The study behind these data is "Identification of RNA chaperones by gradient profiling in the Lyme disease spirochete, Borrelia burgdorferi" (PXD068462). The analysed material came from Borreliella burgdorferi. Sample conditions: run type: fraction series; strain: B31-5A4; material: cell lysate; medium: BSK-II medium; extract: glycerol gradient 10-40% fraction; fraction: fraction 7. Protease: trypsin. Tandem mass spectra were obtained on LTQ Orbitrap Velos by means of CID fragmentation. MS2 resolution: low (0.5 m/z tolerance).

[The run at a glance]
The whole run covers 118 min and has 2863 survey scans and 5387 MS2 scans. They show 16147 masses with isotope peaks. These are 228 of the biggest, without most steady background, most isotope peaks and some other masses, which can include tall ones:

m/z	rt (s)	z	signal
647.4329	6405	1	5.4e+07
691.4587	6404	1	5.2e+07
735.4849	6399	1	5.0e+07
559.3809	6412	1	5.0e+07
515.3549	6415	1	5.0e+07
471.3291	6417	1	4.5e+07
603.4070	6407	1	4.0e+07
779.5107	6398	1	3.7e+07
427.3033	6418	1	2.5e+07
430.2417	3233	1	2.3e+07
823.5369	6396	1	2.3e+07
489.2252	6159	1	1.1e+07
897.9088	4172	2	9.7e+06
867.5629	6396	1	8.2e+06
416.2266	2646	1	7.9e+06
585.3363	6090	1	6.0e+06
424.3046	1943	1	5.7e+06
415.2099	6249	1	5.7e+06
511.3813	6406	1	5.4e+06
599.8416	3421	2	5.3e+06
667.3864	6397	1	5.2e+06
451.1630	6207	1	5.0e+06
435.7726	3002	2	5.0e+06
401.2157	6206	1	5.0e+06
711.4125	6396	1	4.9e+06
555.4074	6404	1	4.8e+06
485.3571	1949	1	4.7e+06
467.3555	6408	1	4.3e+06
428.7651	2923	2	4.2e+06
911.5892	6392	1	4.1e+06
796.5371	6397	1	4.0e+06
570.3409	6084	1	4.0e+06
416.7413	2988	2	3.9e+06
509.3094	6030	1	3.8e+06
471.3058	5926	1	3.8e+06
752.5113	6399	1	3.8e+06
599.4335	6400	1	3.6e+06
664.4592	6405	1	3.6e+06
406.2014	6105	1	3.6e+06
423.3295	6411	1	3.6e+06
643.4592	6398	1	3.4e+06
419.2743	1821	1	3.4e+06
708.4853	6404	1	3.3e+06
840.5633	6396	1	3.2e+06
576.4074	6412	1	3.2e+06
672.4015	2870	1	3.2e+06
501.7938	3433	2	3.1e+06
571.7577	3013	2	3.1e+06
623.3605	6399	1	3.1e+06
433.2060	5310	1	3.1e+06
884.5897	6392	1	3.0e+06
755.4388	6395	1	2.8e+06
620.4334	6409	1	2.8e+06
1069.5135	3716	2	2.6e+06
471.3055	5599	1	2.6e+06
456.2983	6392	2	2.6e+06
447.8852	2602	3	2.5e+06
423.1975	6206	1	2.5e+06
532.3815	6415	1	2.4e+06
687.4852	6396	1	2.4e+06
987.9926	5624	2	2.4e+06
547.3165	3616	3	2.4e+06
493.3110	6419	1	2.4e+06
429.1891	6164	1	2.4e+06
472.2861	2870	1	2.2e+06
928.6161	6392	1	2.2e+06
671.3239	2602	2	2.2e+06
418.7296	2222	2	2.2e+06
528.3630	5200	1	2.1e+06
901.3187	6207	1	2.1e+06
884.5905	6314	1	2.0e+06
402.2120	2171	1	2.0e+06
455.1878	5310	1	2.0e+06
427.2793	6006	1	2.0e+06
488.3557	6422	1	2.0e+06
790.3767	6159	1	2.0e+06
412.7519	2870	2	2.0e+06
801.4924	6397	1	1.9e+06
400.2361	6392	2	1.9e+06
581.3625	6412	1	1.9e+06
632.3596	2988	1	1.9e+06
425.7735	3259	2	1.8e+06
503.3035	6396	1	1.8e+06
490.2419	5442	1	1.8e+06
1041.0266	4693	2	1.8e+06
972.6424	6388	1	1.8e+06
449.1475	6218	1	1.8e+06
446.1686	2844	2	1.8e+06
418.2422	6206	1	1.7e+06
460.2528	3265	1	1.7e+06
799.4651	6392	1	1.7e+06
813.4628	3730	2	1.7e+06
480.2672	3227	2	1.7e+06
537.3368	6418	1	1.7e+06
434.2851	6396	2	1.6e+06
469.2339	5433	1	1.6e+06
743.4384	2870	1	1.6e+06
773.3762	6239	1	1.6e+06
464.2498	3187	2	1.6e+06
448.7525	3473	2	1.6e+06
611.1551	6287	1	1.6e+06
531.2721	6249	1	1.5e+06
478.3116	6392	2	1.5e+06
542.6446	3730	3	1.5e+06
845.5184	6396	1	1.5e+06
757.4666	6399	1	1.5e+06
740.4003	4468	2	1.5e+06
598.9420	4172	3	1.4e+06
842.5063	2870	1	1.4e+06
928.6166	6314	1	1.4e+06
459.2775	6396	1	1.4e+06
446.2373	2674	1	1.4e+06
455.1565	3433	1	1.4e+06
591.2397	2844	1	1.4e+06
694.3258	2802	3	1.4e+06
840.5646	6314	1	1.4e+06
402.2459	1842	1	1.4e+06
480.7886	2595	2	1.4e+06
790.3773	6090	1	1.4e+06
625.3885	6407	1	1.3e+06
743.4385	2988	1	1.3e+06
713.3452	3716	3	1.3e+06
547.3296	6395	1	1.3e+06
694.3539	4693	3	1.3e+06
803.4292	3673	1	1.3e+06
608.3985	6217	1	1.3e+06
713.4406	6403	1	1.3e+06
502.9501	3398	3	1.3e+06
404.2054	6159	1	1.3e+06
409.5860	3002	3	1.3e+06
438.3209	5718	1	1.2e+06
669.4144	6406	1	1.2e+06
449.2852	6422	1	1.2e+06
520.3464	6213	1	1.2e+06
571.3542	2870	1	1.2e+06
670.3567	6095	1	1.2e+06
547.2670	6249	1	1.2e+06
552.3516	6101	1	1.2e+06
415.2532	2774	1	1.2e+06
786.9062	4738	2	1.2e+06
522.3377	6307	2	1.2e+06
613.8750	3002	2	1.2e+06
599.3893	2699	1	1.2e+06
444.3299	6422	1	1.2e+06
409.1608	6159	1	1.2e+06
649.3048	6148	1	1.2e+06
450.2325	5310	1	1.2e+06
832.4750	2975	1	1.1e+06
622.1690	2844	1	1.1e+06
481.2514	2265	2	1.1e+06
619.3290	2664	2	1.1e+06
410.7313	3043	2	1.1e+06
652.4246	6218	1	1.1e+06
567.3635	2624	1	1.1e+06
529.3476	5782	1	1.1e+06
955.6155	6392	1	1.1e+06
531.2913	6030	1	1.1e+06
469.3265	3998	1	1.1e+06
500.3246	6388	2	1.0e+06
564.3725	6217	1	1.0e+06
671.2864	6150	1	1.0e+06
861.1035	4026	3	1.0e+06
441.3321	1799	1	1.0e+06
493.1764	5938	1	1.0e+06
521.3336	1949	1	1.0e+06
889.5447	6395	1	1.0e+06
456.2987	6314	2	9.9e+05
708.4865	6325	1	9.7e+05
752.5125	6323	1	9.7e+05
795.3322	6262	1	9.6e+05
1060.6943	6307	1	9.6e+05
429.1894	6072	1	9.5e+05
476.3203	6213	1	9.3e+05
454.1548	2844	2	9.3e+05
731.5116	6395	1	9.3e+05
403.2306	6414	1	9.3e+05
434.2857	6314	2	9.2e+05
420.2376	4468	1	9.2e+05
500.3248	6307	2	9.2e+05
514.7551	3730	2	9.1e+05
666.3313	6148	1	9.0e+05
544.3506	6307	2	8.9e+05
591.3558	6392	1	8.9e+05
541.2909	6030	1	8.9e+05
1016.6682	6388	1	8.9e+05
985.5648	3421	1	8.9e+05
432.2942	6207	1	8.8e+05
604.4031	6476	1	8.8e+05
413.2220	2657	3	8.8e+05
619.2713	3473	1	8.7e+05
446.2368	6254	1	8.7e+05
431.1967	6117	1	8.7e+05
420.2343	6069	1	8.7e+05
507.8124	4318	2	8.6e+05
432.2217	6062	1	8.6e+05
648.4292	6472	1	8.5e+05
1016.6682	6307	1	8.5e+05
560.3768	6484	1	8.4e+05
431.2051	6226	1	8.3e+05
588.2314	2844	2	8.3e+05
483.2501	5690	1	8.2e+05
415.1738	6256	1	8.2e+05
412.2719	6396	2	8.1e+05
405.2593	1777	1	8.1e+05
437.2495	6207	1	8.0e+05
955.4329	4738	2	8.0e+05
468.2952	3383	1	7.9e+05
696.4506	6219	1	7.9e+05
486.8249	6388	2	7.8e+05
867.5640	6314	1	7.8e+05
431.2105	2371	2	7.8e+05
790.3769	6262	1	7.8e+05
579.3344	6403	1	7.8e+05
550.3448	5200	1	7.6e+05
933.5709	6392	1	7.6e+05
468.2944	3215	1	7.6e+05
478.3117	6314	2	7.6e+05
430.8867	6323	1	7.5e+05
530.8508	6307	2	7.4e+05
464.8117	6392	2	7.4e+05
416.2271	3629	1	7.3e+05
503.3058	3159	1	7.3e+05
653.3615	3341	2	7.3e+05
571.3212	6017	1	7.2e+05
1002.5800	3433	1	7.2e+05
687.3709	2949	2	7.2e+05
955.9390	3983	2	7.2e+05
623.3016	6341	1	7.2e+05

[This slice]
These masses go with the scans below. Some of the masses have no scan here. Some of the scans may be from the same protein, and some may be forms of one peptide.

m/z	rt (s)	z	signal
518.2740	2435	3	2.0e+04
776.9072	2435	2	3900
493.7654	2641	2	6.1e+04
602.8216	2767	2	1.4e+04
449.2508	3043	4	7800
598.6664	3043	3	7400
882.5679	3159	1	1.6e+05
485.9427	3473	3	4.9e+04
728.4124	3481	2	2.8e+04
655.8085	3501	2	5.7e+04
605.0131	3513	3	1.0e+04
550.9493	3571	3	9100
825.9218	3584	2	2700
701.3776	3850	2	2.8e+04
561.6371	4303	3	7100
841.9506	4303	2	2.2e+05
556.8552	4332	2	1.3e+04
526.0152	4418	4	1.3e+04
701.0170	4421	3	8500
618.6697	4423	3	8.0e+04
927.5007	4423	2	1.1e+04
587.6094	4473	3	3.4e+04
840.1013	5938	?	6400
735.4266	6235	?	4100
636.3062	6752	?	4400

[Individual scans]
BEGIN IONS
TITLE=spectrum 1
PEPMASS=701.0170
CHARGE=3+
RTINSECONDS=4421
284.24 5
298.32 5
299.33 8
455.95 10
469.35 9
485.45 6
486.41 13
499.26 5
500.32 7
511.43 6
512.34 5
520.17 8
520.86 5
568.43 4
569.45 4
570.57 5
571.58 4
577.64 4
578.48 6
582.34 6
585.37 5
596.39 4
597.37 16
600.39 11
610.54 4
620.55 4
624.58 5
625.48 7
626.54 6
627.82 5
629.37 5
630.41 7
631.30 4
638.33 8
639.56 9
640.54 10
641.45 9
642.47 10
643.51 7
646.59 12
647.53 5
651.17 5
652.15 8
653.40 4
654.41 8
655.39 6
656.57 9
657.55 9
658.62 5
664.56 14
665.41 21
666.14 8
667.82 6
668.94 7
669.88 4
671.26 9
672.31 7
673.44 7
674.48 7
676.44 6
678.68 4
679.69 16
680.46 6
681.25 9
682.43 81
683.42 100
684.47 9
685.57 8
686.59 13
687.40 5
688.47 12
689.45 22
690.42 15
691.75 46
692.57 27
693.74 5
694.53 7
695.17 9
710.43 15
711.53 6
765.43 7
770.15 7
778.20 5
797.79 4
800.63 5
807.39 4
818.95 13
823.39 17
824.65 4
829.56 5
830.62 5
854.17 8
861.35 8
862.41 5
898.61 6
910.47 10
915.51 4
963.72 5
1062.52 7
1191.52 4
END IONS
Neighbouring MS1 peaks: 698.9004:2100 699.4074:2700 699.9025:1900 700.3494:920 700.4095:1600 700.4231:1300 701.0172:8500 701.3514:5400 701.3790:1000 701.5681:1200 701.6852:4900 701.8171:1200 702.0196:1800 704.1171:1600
Possible identities:
1. AIRTGGDEFDESIIKYMR (0.99)
Assignments: y6+ = 823.39 | y4+ = 597.37 | y5+ = 710.43 | y7++ = 455.95 | y7+ = 910.47 | y10-H2O++ = 642.47 | b7+ = 671.26 | y3+ = 469.35 | parent-H2O+++ = 695.17 | b10+ = 1062.52 | y5+ M+1 = 711.53 | b5+ = 499.26 | b11+ = 1191.52

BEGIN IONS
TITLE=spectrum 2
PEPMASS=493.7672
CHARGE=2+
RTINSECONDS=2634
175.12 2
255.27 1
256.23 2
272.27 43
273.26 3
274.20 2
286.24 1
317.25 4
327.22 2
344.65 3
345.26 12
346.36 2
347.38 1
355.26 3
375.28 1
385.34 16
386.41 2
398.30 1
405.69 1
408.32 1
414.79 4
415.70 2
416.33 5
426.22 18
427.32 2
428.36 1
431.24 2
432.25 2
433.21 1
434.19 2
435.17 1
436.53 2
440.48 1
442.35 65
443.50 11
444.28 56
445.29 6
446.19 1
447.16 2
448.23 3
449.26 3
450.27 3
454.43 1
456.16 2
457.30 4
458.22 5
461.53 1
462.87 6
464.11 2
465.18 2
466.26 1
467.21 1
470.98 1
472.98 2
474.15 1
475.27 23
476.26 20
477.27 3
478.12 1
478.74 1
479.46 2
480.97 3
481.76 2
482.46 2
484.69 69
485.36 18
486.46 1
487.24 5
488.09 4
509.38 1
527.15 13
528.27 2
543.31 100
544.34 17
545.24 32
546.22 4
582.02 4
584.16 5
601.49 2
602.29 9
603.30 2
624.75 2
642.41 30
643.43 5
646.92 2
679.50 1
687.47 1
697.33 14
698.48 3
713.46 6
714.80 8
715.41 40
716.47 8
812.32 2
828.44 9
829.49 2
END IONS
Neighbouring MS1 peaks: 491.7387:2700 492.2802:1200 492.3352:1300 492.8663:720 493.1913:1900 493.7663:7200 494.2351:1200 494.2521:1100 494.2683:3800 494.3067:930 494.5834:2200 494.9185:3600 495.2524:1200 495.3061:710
Possible identities:
1. GTDAVTGLPR (0.99)
Assignments: y5+ = 543.31 | parent-H2O++ = 484.69 | y4+ = 442.35 | b5+ = 444.28 | y2+ = 272.27 | b8+ = 715.41 | b6+ = 545.24 | y6+ = 642.41 | b5-H2O+ = 426.22 | y5+ M+1 = 544.34 | y3+ = 385.34 | b8-H2O+ = 697.33 | b4+ = 345.26 | y4+ M+1 = 443.50 | b7+ = 602.29 | y8+ = 828.44 | b8+ M+1 = 716.47 | y7+ = 713.46 | b5+ M+1 = 445.29 | y6+ M+1 = 643.43 | b6+ M+1 = 546.22 | a4+ = 317.25 | y8++ = 414.79 | b8-H2O+ M+1 = 698.48 | y8+ M+1 = 829.49 | b3-H2O+ = 256.23 | b4-H2O+ = 327.22 | b5-H2O+ M+1 = 427.32 | y3+ M+1 = 386.41 | b7+ M+1 = 603.30

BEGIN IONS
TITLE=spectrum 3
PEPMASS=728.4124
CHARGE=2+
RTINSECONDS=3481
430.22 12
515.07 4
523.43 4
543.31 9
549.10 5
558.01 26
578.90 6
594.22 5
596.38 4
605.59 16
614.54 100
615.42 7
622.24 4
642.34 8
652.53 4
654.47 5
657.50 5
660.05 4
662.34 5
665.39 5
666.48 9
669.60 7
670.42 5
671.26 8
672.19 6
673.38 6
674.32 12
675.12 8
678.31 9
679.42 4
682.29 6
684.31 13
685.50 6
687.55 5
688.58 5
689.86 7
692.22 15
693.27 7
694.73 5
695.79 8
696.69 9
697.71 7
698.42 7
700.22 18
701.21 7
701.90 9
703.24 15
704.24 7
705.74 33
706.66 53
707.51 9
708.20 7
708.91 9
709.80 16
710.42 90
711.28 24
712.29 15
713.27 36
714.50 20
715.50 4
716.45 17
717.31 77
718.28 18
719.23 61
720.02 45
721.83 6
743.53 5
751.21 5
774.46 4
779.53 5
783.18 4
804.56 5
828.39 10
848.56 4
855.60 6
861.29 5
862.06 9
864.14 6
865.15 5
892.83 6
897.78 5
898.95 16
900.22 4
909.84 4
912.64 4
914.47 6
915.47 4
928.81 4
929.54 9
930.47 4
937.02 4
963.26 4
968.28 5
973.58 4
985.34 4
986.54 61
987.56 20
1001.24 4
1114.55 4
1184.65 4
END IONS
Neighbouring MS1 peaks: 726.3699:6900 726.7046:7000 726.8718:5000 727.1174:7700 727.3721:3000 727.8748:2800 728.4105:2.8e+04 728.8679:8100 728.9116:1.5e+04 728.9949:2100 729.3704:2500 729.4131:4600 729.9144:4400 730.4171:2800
Relative to scan 2, this peptide measures about 469.29 Da heavier. The peaks in common include scan 2's y5+, y6+, y7+ and y8+. Shifted by that mass: that scan's b8+ to 1184.65 (b12+ here).
Possible identities:
1. IDIKGTDAVTGLPR (0.99)
Assignments: y12++ = 614.54 | y10+ = 986.54 | parent-H2O++ = 719.23 | y7+ = 713.27 | y11++ = 558.01 | y10+ M+1 = 987.56 | y8+ = 828.39 | y9+ = 929.54 | y5+ = 543.31 | y6+ = 642.34 | b7+ = 743.53 | b12+ = 1184.65 | y9+ M+1 = 930.47 | y11+ = 1114.55

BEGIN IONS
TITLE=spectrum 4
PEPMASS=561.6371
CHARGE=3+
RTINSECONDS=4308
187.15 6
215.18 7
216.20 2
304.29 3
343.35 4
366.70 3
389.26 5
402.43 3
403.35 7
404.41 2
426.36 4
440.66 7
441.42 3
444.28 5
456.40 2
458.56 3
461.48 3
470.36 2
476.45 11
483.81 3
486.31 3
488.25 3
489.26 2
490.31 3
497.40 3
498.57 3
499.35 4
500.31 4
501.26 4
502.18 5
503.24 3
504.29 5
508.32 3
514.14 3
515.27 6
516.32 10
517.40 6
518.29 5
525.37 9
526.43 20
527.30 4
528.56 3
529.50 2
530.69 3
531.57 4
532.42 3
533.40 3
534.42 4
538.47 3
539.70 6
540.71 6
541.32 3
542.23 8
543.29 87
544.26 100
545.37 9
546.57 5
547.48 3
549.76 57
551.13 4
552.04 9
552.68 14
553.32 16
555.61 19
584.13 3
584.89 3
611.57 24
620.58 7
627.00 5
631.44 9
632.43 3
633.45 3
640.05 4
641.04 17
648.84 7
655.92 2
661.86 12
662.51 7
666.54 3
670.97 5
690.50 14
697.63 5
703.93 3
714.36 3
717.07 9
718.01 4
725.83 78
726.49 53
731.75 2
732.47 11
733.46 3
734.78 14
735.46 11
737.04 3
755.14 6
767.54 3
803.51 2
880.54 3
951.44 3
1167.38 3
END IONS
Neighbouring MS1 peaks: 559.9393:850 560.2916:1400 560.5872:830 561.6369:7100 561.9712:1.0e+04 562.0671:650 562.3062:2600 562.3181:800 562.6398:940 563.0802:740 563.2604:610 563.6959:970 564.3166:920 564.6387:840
Possible identities:
1. TLGATPPELATDIVER (0.99)
Assignments: y11-H2O++ = 611.57 | parent-H2O+++ = 555.61 | b13++ = 641.04 | b14++ = 690.50 | y14++ = 734.78 | y12-H2O++ = 661.86 | y6+ = 732.47 | b10++ = 476.45 | y4+ = 516.32 | y5+ = 631.44 | b2+ = 215.18 | y3+ = 403.35 | a2+ = 187.15 | b5+ = 444.28 | b4+ = 343.35 | y5+ M+1 = 632.43 | y2+ = 304.29 | y6+ M+1 = 733.46 | b10+ = 951.44 | b9+ = 880.54 | b8+ = 767.54 | b6+ = 541.32 | y3+ M+1 = 404.41 | y7+ = 803.51

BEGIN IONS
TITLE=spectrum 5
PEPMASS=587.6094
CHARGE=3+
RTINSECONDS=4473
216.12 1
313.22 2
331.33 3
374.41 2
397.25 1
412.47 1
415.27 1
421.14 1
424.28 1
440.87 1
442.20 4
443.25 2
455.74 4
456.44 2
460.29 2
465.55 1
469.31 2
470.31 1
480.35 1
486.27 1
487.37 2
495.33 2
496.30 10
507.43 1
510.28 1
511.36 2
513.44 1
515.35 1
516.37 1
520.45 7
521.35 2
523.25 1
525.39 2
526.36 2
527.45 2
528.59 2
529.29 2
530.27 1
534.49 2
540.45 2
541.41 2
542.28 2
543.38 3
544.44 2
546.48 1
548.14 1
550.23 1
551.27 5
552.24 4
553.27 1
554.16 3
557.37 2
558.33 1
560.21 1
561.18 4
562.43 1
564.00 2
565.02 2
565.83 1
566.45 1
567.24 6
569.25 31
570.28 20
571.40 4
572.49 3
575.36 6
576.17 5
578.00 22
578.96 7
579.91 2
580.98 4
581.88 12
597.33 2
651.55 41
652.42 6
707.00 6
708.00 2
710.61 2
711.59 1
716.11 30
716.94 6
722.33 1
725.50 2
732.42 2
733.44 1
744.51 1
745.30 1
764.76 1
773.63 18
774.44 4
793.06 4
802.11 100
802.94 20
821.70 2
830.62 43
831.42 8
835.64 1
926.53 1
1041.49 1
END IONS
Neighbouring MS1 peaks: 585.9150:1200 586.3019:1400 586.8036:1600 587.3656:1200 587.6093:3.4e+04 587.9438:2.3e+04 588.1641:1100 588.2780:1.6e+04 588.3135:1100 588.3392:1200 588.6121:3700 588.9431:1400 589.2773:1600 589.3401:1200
Possible identities:
1. TGGDEFDESIIKYMR (0.99)
Assignments: y13++ = 802.11 | y14++ = 830.62 | y10++ = 651.55 | y9-H2O++ or y9-NH3++ = 569.25 | y11++ = 716.11 | y9++ = 578.00 | y12++ = 773.63 | parent-H2O+++ = 581.88 | y8++ = 520.45 | b5-H2O+ = 442.20 | y7++ = 455.74 | b5+ = 460.29 | y3+ = 469.31 | b10++ = 526.36

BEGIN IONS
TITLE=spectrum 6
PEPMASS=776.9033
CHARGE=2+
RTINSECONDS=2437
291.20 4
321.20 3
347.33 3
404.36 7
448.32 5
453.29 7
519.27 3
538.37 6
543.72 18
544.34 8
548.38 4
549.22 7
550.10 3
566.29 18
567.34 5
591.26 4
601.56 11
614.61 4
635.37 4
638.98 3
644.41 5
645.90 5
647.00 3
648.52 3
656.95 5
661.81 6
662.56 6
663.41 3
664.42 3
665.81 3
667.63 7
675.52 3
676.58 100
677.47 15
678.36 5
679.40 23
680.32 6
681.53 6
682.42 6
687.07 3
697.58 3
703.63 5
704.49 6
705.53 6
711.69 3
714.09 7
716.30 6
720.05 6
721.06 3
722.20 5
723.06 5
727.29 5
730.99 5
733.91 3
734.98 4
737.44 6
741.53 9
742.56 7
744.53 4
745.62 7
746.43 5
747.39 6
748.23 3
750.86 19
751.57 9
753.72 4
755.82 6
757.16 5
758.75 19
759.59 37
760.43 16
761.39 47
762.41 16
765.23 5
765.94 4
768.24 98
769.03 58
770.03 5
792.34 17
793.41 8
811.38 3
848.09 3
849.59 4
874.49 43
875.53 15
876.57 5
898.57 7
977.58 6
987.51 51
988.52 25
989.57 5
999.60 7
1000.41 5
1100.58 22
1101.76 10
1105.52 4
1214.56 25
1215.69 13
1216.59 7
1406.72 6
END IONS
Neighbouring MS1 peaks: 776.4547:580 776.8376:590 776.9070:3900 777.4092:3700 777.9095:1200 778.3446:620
Possible identities:
1. NSHNIIIGQQTAEK (0.90)
Assignments: y12++ = 676.58 | parent-H2O++ = 768.24 | y9+ = 987.51 | y7+ = 761.39 | y8+ = 874.49 | y9+ M+1 = 988.52 | y11+ = 1214.56 | b6+ = 679.40 | y10+ = 1100.58 | b5+ = 566.29 | b7+ = 792.34 | y7+ M+1 = 762.41 | y8+ M+1 = 875.53 | y11+ M+1 = 1215.69 | y10+ M+1 = 1101.76 | b7+ M+1 = 793.41 | b5-NH3+ = 549.22 | b4+ = 453.29 | y6+ = 704.49 | b6+ M+1 = 680.32 | b13+ = 1406.72 | b9+ = 977.58 | y4+ = 448.32 | b5+ M+1 = 567.34 | b8+ = 849.59 | b10+ = 1105.52 | b5-NH3+ M+1 = 550.10 | b3-H2O+ = 321.20 | y3+ = 347.33

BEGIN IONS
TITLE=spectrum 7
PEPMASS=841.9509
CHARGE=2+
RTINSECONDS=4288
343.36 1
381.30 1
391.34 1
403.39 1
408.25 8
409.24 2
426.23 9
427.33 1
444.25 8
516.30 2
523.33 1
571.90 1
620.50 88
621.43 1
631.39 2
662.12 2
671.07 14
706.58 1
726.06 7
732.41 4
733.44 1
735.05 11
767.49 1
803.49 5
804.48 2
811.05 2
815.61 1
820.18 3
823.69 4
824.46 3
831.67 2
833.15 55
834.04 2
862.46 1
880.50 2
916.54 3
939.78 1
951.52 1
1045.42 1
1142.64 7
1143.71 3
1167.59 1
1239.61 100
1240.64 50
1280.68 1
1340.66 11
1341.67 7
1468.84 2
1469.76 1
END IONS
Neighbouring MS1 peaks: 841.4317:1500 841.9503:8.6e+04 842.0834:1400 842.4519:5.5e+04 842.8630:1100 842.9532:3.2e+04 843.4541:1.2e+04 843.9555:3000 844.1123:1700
The same neutral mass as scan 4, in a different charge state and at about the same time. Shared peaks include scan 4's b5+, b9+, b10+, y4+, y5+, y6+, y7+ and y14++.
Possible identities:
1. TLGATPPELATDIVER (0.99)
Assignments: y11+ = 1239.61 | y11++ = 620.50 | parent-H2O++ = 833.15 | y11+ M+1 = 1240.64 | y12++ = 671.07 | y14++ = 735.05 | y12+ = 1340.66 | b5-H2O+ = 426.23 | b5+ = 444.25 | y14-H2O++ = 726.06 | y10+ = 1142.64 | y12+ M+1 = 1341.67 | y7+ = 803.49 | y6+ = 732.41 | y10+ M+1 = 1143.71 | y8+ = 916.54 | y4+ = 516.30 | y14+ = 1468.84 | b9+ = 880.50 | y7+ M+1 = 804.48 | y5+ = 631.39 | b10+ = 951.52 | b12+ = 1167.59 | b5-H2O+ M+1 = 427.33 | b13+ = 1280.68 | y14+ M+1 = 1469.76 | y6+ M+1 = 733.44

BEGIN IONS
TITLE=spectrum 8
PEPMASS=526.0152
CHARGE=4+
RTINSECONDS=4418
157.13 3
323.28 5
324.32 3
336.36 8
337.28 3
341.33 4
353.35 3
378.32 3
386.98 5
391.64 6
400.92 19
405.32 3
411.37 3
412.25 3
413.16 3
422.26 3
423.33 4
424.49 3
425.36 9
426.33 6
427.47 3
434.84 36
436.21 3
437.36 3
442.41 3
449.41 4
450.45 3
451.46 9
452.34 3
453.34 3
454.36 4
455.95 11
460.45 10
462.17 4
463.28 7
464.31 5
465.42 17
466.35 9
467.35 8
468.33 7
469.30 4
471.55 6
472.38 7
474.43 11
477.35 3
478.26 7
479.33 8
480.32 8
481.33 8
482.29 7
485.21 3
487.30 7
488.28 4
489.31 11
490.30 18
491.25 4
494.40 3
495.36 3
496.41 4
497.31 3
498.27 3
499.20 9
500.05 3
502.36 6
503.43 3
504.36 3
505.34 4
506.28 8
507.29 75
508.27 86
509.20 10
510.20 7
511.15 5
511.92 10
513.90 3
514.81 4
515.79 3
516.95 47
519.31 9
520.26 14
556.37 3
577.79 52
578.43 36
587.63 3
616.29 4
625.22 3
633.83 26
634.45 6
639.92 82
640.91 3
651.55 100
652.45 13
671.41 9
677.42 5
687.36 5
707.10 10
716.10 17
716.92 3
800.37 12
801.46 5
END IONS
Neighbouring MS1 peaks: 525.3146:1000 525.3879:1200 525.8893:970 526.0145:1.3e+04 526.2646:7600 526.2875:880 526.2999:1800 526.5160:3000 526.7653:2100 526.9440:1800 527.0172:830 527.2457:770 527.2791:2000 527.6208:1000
Same neutral mass as scan 1, at another charge and at about the same time. Recurring here: scan 1's b5+, b7+ and y7++.
Possible identities:
1. AIRTGGDEFDESIIKYMR (0.99)
Assignments: y10++ = 651.55 | b12++ or y16+++ = 639.92 | y9++ = 577.79 | y10+++ = 434.84 | b8++ = 400.92 | y11++ = 716.10 | b9-H2O++ = 465.42 | y8++ = 520.26 | b8+ = 800.37 | y7++ = 455.95 | b9++ = 474.43 | b7+ = 671.41 | b5+ = 499.20 | b5-H2O+ = 481.33 | b7++ = 336.36 | b8+ M+1 = 801.46 | b3+ = 341.33 | b6+ = 556.37 | b4+ = 442.41 | b5+ M+1 = 500.05

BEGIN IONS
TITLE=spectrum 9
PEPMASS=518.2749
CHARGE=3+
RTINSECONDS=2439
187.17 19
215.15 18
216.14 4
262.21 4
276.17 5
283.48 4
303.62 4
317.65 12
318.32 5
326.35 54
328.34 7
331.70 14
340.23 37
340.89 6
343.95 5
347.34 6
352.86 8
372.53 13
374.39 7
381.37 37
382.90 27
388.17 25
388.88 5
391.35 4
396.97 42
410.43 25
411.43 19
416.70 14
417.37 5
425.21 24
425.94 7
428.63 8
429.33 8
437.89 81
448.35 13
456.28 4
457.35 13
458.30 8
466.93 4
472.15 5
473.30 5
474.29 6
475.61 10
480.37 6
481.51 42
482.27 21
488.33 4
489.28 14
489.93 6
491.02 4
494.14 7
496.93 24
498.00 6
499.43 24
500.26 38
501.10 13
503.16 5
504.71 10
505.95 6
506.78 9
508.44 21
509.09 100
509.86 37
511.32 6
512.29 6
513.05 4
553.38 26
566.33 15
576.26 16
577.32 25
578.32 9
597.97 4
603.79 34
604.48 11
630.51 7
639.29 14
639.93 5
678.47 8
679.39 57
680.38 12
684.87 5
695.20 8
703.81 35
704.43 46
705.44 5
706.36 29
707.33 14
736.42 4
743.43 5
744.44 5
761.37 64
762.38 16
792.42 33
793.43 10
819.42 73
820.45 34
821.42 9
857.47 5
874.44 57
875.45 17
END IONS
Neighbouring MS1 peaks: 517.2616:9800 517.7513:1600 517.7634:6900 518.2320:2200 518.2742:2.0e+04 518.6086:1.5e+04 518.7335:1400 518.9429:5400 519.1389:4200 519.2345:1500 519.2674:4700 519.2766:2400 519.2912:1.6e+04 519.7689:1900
Same neutral mass as scan 6, in a different charge state and at about the same time. Recurring here: scan 6's b5+, b6+, b7+, y4+, y6+, y7+ and y8+.
Possible identities:
1. NSHNIIIGQQTAEK (0.99)
Assignments: y8++ = 437.89 | y7+ = 761.37 | y8+ = 874.44 | b6+ = 679.39 | y6+ = 704.43 | b7++ = 396.97 | b6++ = 340.23 | y7++ = 381.37 | b13++ = 703.81 | b11++ = 603.79 | b7+ = 792.42 | b10++ = 553.38 | b8++ or a4+ = 425.21 | y8+ M+1 = 875.45 | y7+ M+1 = 762.38 | y5+ = 576.26 | b5+ = 566.33 | b12++ = 639.29 | b9++ = 489.28 | y4+ = 448.35 | b6+ M+1 = 680.38 | b7+ M+1 = 793.43 | y6++ = 352.86 | y6+ M+1 = 705.44 | y2+ = 276.17

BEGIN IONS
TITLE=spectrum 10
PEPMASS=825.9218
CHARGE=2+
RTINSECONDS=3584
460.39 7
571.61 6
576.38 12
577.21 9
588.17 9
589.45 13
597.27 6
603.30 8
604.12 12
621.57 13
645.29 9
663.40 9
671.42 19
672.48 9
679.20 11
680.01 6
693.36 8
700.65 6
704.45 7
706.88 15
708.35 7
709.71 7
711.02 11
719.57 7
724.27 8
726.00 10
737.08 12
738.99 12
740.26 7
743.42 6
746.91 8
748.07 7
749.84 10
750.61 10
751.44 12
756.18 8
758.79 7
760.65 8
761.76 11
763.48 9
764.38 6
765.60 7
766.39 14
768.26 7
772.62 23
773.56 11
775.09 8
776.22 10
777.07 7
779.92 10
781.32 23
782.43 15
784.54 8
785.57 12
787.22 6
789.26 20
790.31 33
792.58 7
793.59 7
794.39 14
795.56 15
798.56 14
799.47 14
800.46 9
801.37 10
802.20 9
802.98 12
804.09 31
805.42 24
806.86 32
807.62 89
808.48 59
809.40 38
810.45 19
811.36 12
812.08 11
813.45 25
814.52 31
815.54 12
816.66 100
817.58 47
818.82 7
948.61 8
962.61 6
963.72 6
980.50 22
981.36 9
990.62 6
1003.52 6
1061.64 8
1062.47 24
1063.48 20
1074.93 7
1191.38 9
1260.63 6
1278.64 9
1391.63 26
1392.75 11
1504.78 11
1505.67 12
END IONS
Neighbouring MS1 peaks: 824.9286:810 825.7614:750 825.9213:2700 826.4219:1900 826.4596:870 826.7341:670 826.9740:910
Compared with scan 1, the neutral mass is about 450.20 Da lighter. The peaks in common include scan 1's b7+, b10+ and b11+. Moved by the same mass: that scan's y7+ to 460.39 (y4+ here).
Possible identities:
1. AIRTGGDEFDESIIK (0.99)
Assignments: parent-H2O++ = 816.66 | y14++ = 790.31 | b13+ = 1391.63 | b10+ = 1062.47 | y8+ = 980.50 | b10+ M+1 = 1063.48 | b7+ = 671.42 | y5+ = 589.45 | b14+ M+1 = 1505.67 | b14+ = 1504.78 | b13+ M+1 = 1392.75 | b11+ = 1191.38 | b7+ M+1 = 672.48 | b12+ = 1278.64 | y8+ M+1 = 981.36 | y6+ = 704.45 | y4+ = 460.39 | y8-H2O+ = 962.61 | b12-H2O+ = 1260.63

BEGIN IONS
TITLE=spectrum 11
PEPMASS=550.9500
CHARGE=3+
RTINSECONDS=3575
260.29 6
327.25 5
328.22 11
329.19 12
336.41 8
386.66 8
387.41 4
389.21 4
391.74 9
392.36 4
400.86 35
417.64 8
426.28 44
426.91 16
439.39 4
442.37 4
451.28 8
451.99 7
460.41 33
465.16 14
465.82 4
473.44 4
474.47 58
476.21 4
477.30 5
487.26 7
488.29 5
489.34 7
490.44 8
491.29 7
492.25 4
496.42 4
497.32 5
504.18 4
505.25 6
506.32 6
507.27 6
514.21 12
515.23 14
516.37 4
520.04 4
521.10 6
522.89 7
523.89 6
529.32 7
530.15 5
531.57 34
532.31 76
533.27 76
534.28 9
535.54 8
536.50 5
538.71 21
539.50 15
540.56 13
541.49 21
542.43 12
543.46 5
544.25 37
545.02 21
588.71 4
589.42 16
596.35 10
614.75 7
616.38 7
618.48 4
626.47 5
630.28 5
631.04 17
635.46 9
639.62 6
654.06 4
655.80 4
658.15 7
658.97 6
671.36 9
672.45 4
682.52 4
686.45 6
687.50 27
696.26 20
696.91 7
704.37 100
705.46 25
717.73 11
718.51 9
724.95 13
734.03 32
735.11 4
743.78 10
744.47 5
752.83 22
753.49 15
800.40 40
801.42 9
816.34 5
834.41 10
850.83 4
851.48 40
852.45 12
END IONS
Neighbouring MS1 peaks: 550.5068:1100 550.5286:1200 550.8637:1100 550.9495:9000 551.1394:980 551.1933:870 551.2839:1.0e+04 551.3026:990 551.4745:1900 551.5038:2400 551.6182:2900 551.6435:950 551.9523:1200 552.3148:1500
Same neutral mass as scan 10, in a different charge state and at about the same time. The peaks in common include scan 10's b7+, y4+, y5+ and y6+.
Possible identities:
1. AIRTGGDEFDESIIK (0.99)
Assignments: y6+ = 704.37 | b9++ = 474.47 | y7++ = 426.28 | b8+ = 800.40 | y7+ = 851.48 | b8++ = 400.86 | b10++ = 531.57 | y4+ = 460.41 | y13++ = 734.03 | y6+ M+1 = 705.46 | b14++ = 752.83 | b13++ = 696.26 | y5+ = 589.42 | y7+ M+1 = 852.45 | y7-NH3+ = 834.41 | b11++ or y11-H2O++ = 596.35 | b7+ = 671.36 | b8+ M+1 = 801.42 | b8-H2O++ = 391.74 | b7++ = 336.41 | y2+ = 260.29 | b7+ M+1 = 672.45 | y12++ = 655.80

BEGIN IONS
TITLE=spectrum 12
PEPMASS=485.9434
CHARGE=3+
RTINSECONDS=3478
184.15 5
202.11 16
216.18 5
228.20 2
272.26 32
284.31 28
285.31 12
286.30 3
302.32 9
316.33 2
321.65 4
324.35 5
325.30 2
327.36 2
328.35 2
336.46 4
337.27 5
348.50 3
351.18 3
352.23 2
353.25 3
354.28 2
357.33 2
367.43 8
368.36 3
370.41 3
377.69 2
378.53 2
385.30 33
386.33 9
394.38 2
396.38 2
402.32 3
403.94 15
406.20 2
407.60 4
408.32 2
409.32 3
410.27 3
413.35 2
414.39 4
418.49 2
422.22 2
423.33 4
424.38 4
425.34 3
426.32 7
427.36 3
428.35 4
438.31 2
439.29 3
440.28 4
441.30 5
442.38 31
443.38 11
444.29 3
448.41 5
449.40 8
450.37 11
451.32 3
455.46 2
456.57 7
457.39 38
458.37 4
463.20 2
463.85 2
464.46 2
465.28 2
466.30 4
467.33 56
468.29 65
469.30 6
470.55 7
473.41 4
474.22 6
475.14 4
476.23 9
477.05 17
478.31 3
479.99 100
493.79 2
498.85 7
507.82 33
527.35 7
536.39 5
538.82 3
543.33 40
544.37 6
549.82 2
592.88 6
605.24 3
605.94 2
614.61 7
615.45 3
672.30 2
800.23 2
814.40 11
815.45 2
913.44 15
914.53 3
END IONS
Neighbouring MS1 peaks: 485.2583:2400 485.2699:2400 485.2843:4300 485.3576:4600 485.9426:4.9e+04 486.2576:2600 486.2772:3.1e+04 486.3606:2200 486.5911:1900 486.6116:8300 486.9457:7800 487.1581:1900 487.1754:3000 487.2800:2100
Relative to scan 2, the neutral mass is about 469.29 Da heavier. Recurring here: scan 2's y2+, y3+, y4+ and y5+. Moved by the same mass: that scan's b4+ to 814.40 (b8+ here), b5+ to 913.44 (b9+ here).
Possible identities:
1. IDIKGTDAVTGLPR (0.99)
Assignments: parent-H2O+++ = 479.99 | y5+ = 543.33 | b9++ = 457.39 | b10++ = 507.82 | y3+ = 385.30 | y2+ = 272.26 | y4+ = 442.38 | b9+ = 913.44 | b8+ = 814.40 | y4+ M+1 = 443.38 | y3+ M+1 = 386.33 | y5+ M+1 = 544.37 | b9+ M+1 = 914.53 | b8+ M+1 = 815.45

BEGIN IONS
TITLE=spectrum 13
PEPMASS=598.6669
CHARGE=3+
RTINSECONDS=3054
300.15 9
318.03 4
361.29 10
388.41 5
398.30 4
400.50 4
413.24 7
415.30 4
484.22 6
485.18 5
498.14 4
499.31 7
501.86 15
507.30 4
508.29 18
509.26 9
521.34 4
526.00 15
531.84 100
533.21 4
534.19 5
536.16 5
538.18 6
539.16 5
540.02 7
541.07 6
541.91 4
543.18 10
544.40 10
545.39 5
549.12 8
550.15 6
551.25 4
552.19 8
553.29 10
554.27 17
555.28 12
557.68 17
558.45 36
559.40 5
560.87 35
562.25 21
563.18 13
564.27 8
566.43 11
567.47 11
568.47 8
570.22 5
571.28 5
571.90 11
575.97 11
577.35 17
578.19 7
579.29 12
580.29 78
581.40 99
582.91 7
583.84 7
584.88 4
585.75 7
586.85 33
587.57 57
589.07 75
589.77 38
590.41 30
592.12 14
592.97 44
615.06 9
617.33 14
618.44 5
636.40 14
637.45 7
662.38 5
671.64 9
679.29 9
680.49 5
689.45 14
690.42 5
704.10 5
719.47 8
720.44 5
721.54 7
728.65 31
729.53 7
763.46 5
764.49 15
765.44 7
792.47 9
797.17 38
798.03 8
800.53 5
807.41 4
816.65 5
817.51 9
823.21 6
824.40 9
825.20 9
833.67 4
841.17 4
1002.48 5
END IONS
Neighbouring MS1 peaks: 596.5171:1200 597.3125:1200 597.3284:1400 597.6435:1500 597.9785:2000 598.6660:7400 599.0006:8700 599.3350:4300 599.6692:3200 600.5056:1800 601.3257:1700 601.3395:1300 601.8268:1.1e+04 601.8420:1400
Against scan 9, the neutral mass is about 241.18 Da heavier. Recurring here: that scan's b5+, b6+, b7+ and b10++. Moved by the same mass, divided by the ion's charge: that scan's b13++ to 824.40 (b15++ here), y4+ to 689.45 (y6+ here), y5+ to 817.51 (y7+ here), y7+ to 1002.48 (y9+ here), y7++ to 501.86 (y9++ here).
Possible identities:
1. NSHNIIIGQQTAEKLK (0.99)
Assignments: y14+++ = 531.84 | parent-H2O+++ = 592.97 | y14++ = 797.17 | y10++ = 558.45 | y15+++ = 560.87 | y13++ = 728.65 | y9++ = 501.86 | y6+ = 689.45 | b5+ = 566.43 | b10++ = 553.29 | y11++ = 615.06 | b7+ = 792.47 | y12++ = 671.64 | y7+ = 817.51 | b6+ = 679.29 | b15++ = 824.40 | y6+ M+1 = 690.42 | y3+ = 388.41 | y9+ = 1002.48

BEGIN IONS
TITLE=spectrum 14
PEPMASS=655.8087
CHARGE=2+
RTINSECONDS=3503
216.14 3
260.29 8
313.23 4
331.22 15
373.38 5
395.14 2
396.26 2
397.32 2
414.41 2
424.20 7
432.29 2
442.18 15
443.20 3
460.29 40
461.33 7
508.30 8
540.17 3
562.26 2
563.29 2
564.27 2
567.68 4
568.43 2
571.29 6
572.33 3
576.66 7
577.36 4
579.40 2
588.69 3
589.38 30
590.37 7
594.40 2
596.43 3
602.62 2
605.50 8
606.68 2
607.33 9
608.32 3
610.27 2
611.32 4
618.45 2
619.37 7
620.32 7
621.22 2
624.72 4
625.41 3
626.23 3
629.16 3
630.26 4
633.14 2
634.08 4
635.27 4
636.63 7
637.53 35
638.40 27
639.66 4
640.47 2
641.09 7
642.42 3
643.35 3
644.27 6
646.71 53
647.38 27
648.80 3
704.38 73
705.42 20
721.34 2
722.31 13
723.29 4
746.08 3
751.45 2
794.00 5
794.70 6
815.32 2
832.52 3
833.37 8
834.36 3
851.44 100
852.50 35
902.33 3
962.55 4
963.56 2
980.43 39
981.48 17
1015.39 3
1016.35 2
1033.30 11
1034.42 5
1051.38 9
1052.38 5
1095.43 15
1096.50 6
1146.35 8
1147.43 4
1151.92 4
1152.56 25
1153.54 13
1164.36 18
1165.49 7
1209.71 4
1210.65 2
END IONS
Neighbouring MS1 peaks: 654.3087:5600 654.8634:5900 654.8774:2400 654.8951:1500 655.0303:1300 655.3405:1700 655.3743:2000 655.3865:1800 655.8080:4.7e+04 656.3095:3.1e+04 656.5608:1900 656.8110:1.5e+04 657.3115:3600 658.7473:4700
Compared with scan 11, this peptide measures about 340.23 Da lighter. Recurring here: scan 11's y2+, y5+, y6+ and y7+. Shifted by that mass: scan 11's b7+ to 331.22 (b4+ here).
Possible identities:
1. TGGDEFDESIIK (0.99)
Assignments: y7+ = 851.44 | y6+ = 704.38 | parent-H2O++ = 646.71 | y4+ or b5+ = 460.29 | y8+ = 980.43 | y7+ M+1 = 852.50 | y5+ = 589.38 | y10+ = 1152.56 | y6+ M+1 = 705.42 | b11+ = 1164.36 | y8+ M+1 = 981.48 | y9+ = 1095.43 | b5-H2O+ = 442.18 | b4+ = 331.22 | y10+ M+1 = 1153.54 | b7+ = 722.31 | b10-H2O+ = 1033.30 | b6+ = 607.33 | b10+ = 1051.38 | y2+ = 260.29 | b8-H2O+ or y7-H2O+ = 833.37 | y11++ = 605.50 | b11-H2O+ = 1146.35 | y5+ M+1 = 590.37 | b11+ M+1 = 1165.49 | y9+ M+1 = 1096.50 | b10+ M+1 = 1052.38 | b10-H2O+ M+1 = 1034.42 | y3+ = 373.38 | y8-H2O+ = 962.55 | y11+ = 1209.71 | b11-H2O+ M+1 = 1147.43 | b7+ M+1 = 723.29 | b4-H2O+ = 313.23 | b5-H2O+ M+1 = 443.20 | b3+ = 216.14 | b6+ M+1 = 608.32 | y11+ M+1 = 1210.65 | a5+ = 432.29

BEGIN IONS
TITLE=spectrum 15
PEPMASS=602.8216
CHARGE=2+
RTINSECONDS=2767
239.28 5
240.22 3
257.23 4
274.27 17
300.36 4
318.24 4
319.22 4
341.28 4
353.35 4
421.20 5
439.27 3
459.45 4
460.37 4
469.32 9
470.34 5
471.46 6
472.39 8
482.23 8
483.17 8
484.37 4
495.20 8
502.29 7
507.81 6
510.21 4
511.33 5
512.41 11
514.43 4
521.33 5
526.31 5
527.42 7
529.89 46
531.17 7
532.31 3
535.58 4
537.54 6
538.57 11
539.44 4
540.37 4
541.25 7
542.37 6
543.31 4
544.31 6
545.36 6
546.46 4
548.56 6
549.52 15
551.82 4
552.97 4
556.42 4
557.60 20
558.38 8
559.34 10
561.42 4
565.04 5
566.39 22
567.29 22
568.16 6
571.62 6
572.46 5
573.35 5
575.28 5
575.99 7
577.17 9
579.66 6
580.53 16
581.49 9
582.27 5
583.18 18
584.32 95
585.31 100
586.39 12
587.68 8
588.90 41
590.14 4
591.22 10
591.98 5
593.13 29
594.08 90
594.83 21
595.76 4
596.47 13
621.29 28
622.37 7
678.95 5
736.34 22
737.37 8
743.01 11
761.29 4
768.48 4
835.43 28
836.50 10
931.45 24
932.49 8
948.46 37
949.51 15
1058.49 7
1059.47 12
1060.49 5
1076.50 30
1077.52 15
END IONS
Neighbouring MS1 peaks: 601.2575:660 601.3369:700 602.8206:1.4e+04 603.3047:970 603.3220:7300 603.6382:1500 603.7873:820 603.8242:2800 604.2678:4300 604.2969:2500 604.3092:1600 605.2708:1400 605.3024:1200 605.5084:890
Possible identities:
1. KQLVDSMEVR (0.99)
Assignments: b5+ = 584.32 | parent-H2O++ = 594.08 | y9-H2O++ = 529.89 | y8+ = 948.46 | y9+ = 1076.50 | y7+ = 835.43 | y5+ = 621.29 | b8+ = 931.45 | y6+ = 736.34 | b5-NH3+ = 567.29 | b5-H2O+ = 566.39 | y2+ = 274.27 | y9+ M+1 = 1077.52 | y8+ M+1 = 949.51 | y9-NH3+ = 1059.47 | y7+ M+1 = 836.50 | b4+ = 469.32 | y6+ M+1 = 737.37 | b8+ M+1 = 932.49 | y5+ M+1 = 622.37 | y9-H2O+ = 1058.49 | b5-NH3+ M+1 = 568.16 | y9-NH3+ M+1 = 1060.49

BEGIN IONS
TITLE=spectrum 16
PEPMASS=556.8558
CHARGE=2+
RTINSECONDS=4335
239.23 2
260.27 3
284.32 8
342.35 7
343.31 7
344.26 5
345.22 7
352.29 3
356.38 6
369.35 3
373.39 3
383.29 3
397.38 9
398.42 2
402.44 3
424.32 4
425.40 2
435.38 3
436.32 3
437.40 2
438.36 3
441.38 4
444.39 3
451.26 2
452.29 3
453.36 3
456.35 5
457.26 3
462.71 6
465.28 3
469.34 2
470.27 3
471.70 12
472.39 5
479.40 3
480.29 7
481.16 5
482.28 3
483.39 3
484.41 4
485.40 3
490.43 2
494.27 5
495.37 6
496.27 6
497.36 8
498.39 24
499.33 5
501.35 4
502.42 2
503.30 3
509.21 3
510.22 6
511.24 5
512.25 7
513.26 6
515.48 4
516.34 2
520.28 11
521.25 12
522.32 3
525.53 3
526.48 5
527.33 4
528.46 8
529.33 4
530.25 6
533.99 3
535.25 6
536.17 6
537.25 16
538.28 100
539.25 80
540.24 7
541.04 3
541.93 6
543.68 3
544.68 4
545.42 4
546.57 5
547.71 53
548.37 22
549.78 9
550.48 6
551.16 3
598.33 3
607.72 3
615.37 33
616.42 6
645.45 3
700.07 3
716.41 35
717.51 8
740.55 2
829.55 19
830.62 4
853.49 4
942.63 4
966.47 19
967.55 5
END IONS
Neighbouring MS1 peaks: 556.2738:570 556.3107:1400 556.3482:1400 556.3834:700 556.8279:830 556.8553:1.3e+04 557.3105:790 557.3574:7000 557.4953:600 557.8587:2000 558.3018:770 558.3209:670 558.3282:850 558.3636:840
Possible identities:
1. GIILTGGGALLK (0.99)
Assignments: parent-H2O++ = 547.71 | y8+ = 716.41 | y7+ = 615.37 | b5+ = 498.39 | y9+ = 829.55 | b6-H2O+ = 537.25 | y10++ = 471.70 | b4+ = 397.38 | y8+ M+1 = 717.51 | b3+ = 284.32 | y11++ = 528.46 | y7+ M+1 = 616.42 | b5+ M+1 = 499.33 | b10+ = 853.49 | y9+ M+1 = 830.62 | y5+ = 501.35 | y10+ = 942.63 | y5-H2O+ = 483.39 | y4+ = 444.39 | y3+ = 373.39 | y2+ = 260.27 | a4+ = 369.35 | b4+ M+1 = 398.42 | b9+ = 740.55

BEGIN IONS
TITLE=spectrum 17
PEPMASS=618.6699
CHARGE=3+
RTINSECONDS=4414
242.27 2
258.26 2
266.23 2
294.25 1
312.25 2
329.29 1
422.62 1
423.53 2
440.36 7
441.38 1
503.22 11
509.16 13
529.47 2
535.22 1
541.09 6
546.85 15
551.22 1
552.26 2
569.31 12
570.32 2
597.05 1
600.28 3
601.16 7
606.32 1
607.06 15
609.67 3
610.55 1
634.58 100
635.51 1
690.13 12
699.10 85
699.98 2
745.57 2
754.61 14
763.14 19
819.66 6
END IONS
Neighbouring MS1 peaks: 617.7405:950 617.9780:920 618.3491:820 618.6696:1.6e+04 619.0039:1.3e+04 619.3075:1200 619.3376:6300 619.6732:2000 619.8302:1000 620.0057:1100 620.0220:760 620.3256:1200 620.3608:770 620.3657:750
Possible identities:
1. ESLQEPINVVVDEVKR (0.99)
Assignments: y11++ = 634.58 | y12++ = 699.10 | y13++ = 763.14 | y13+++ = 509.16 | b5-H2O+ = 569.31 | y12-H2O++ = 690.13 | y13-H2O+++ = 503.22 | b4-H2O+ = 440.36 | y14++ = 819.66 | y9++ = 529.47 | b3-H2O+ = 312.25 | b4-H2O+ M+1 = 441.38

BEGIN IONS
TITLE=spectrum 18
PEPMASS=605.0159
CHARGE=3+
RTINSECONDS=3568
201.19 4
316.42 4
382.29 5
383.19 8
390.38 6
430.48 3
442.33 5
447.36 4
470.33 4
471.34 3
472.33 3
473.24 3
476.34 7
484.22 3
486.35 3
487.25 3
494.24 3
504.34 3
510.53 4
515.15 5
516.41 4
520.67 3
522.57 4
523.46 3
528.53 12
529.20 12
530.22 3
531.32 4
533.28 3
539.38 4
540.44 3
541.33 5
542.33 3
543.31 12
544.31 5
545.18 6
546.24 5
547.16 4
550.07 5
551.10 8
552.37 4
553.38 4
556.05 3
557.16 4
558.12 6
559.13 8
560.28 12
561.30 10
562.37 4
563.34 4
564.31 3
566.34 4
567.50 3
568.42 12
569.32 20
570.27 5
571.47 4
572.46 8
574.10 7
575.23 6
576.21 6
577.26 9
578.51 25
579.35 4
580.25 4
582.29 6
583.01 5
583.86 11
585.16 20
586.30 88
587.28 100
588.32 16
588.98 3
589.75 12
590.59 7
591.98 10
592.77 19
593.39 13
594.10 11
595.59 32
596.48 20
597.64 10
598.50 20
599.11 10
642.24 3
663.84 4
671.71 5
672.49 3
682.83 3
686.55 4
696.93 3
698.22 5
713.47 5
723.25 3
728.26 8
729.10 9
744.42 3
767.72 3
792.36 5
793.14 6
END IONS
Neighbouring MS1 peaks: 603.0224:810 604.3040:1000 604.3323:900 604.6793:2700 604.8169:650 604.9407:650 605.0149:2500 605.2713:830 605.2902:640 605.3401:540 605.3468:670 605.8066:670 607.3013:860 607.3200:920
Possible identities:
1. VEKIDIKGTDAVTGLPR with an M+1 precursor (0.99)
Assignments: b11++ = 586.30 | b5+ = 585.16 | y5+ = 543.31 | y7+ = 713.47 | y5+ M+1 = 544.31 | b4+ = 470.33

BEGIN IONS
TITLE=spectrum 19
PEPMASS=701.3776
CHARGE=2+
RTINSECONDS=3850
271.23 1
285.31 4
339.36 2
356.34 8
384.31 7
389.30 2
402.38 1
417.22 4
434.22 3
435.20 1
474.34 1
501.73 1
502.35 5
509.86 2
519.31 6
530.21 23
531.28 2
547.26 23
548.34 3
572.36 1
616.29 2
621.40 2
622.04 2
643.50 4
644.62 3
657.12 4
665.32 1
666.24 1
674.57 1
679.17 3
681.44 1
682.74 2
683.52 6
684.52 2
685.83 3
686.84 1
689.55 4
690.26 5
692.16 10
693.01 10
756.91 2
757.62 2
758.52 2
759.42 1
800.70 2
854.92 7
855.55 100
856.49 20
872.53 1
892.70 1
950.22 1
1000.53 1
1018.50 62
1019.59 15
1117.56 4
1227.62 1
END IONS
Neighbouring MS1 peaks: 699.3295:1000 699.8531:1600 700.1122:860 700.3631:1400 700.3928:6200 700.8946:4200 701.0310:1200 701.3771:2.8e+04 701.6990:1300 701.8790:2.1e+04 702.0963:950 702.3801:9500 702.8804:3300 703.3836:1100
Possible identities:
1. IGNVYPDIQNLR (0.99)
Assignments: y7+ = 855.55 | y8+ = 1018.50 | b5+ = 547.26 | y4+ or b5-NH3+ = 530.21 | y7+ M+1 = 856.49 | y8+ M+1 = 1019.59 | parent-H2O++ = 692.16 | a4+ = 356.34 | a5+ = 519.31 | y5+ = 643.50 | b3+ = 285.31 | y9+ = 1117.56 | b5+ M+1 = 548.34 | y8++ = 509.86

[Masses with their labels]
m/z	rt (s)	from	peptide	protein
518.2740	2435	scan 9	NSHNIIIGQQTAEK	mreB
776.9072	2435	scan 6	NSHNIIIGQQTAEK	mreB
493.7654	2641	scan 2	GTDAVTGLPR	mreB
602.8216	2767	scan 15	KQLVDSMEVR	mreB
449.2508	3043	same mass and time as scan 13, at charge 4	NSHNIIIGQQTAEKLK	mreB
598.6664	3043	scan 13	NSHNIIIGQQTAEKLK	mreB
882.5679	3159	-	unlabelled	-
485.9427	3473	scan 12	IDIKGTDAVTGLPR	mreB
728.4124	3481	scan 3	IDIKGTDAVTGLPR	mreB
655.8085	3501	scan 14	TGGDEFDESIIK	mreB
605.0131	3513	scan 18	VEKIDIKGTDAVTGLPR with an M+1 precursor	mreB
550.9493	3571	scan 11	AIRTGGDEFDESIIK	mreB
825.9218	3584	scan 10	AIRTGGDEFDESIIK	mreB
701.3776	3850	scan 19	IGNVYPDIQNLR	mreB
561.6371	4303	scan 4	TLGATPPELATDIVER	mreB
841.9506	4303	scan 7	TLGATPPELATDIVER	mreB
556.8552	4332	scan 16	GIILTGGGALLK	mreB
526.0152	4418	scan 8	AIRTGGDEFDESIIKYMR	mreB
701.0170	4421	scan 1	AIRTGGDEFDESIIKYMR	mreB
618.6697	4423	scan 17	ESLQEPINVVVDEVKR	mreB
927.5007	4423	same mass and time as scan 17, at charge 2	ESLQEPINVVVDEVKR	mreB
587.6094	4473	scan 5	TGGDEFDESIIKYMR	mreB
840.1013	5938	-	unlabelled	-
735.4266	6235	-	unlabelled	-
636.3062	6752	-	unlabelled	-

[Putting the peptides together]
- Scans 1, 2, 3, 4, 5, 6, 7, 8, 9, 10, 11, 12, 13, 14, 15, 16, 17, 18 and 19: 14 peptides of Cell shape-determining protein MreB (mreB, O51657). These scans cover residues 181-214 and 217-299 of its 349 residues.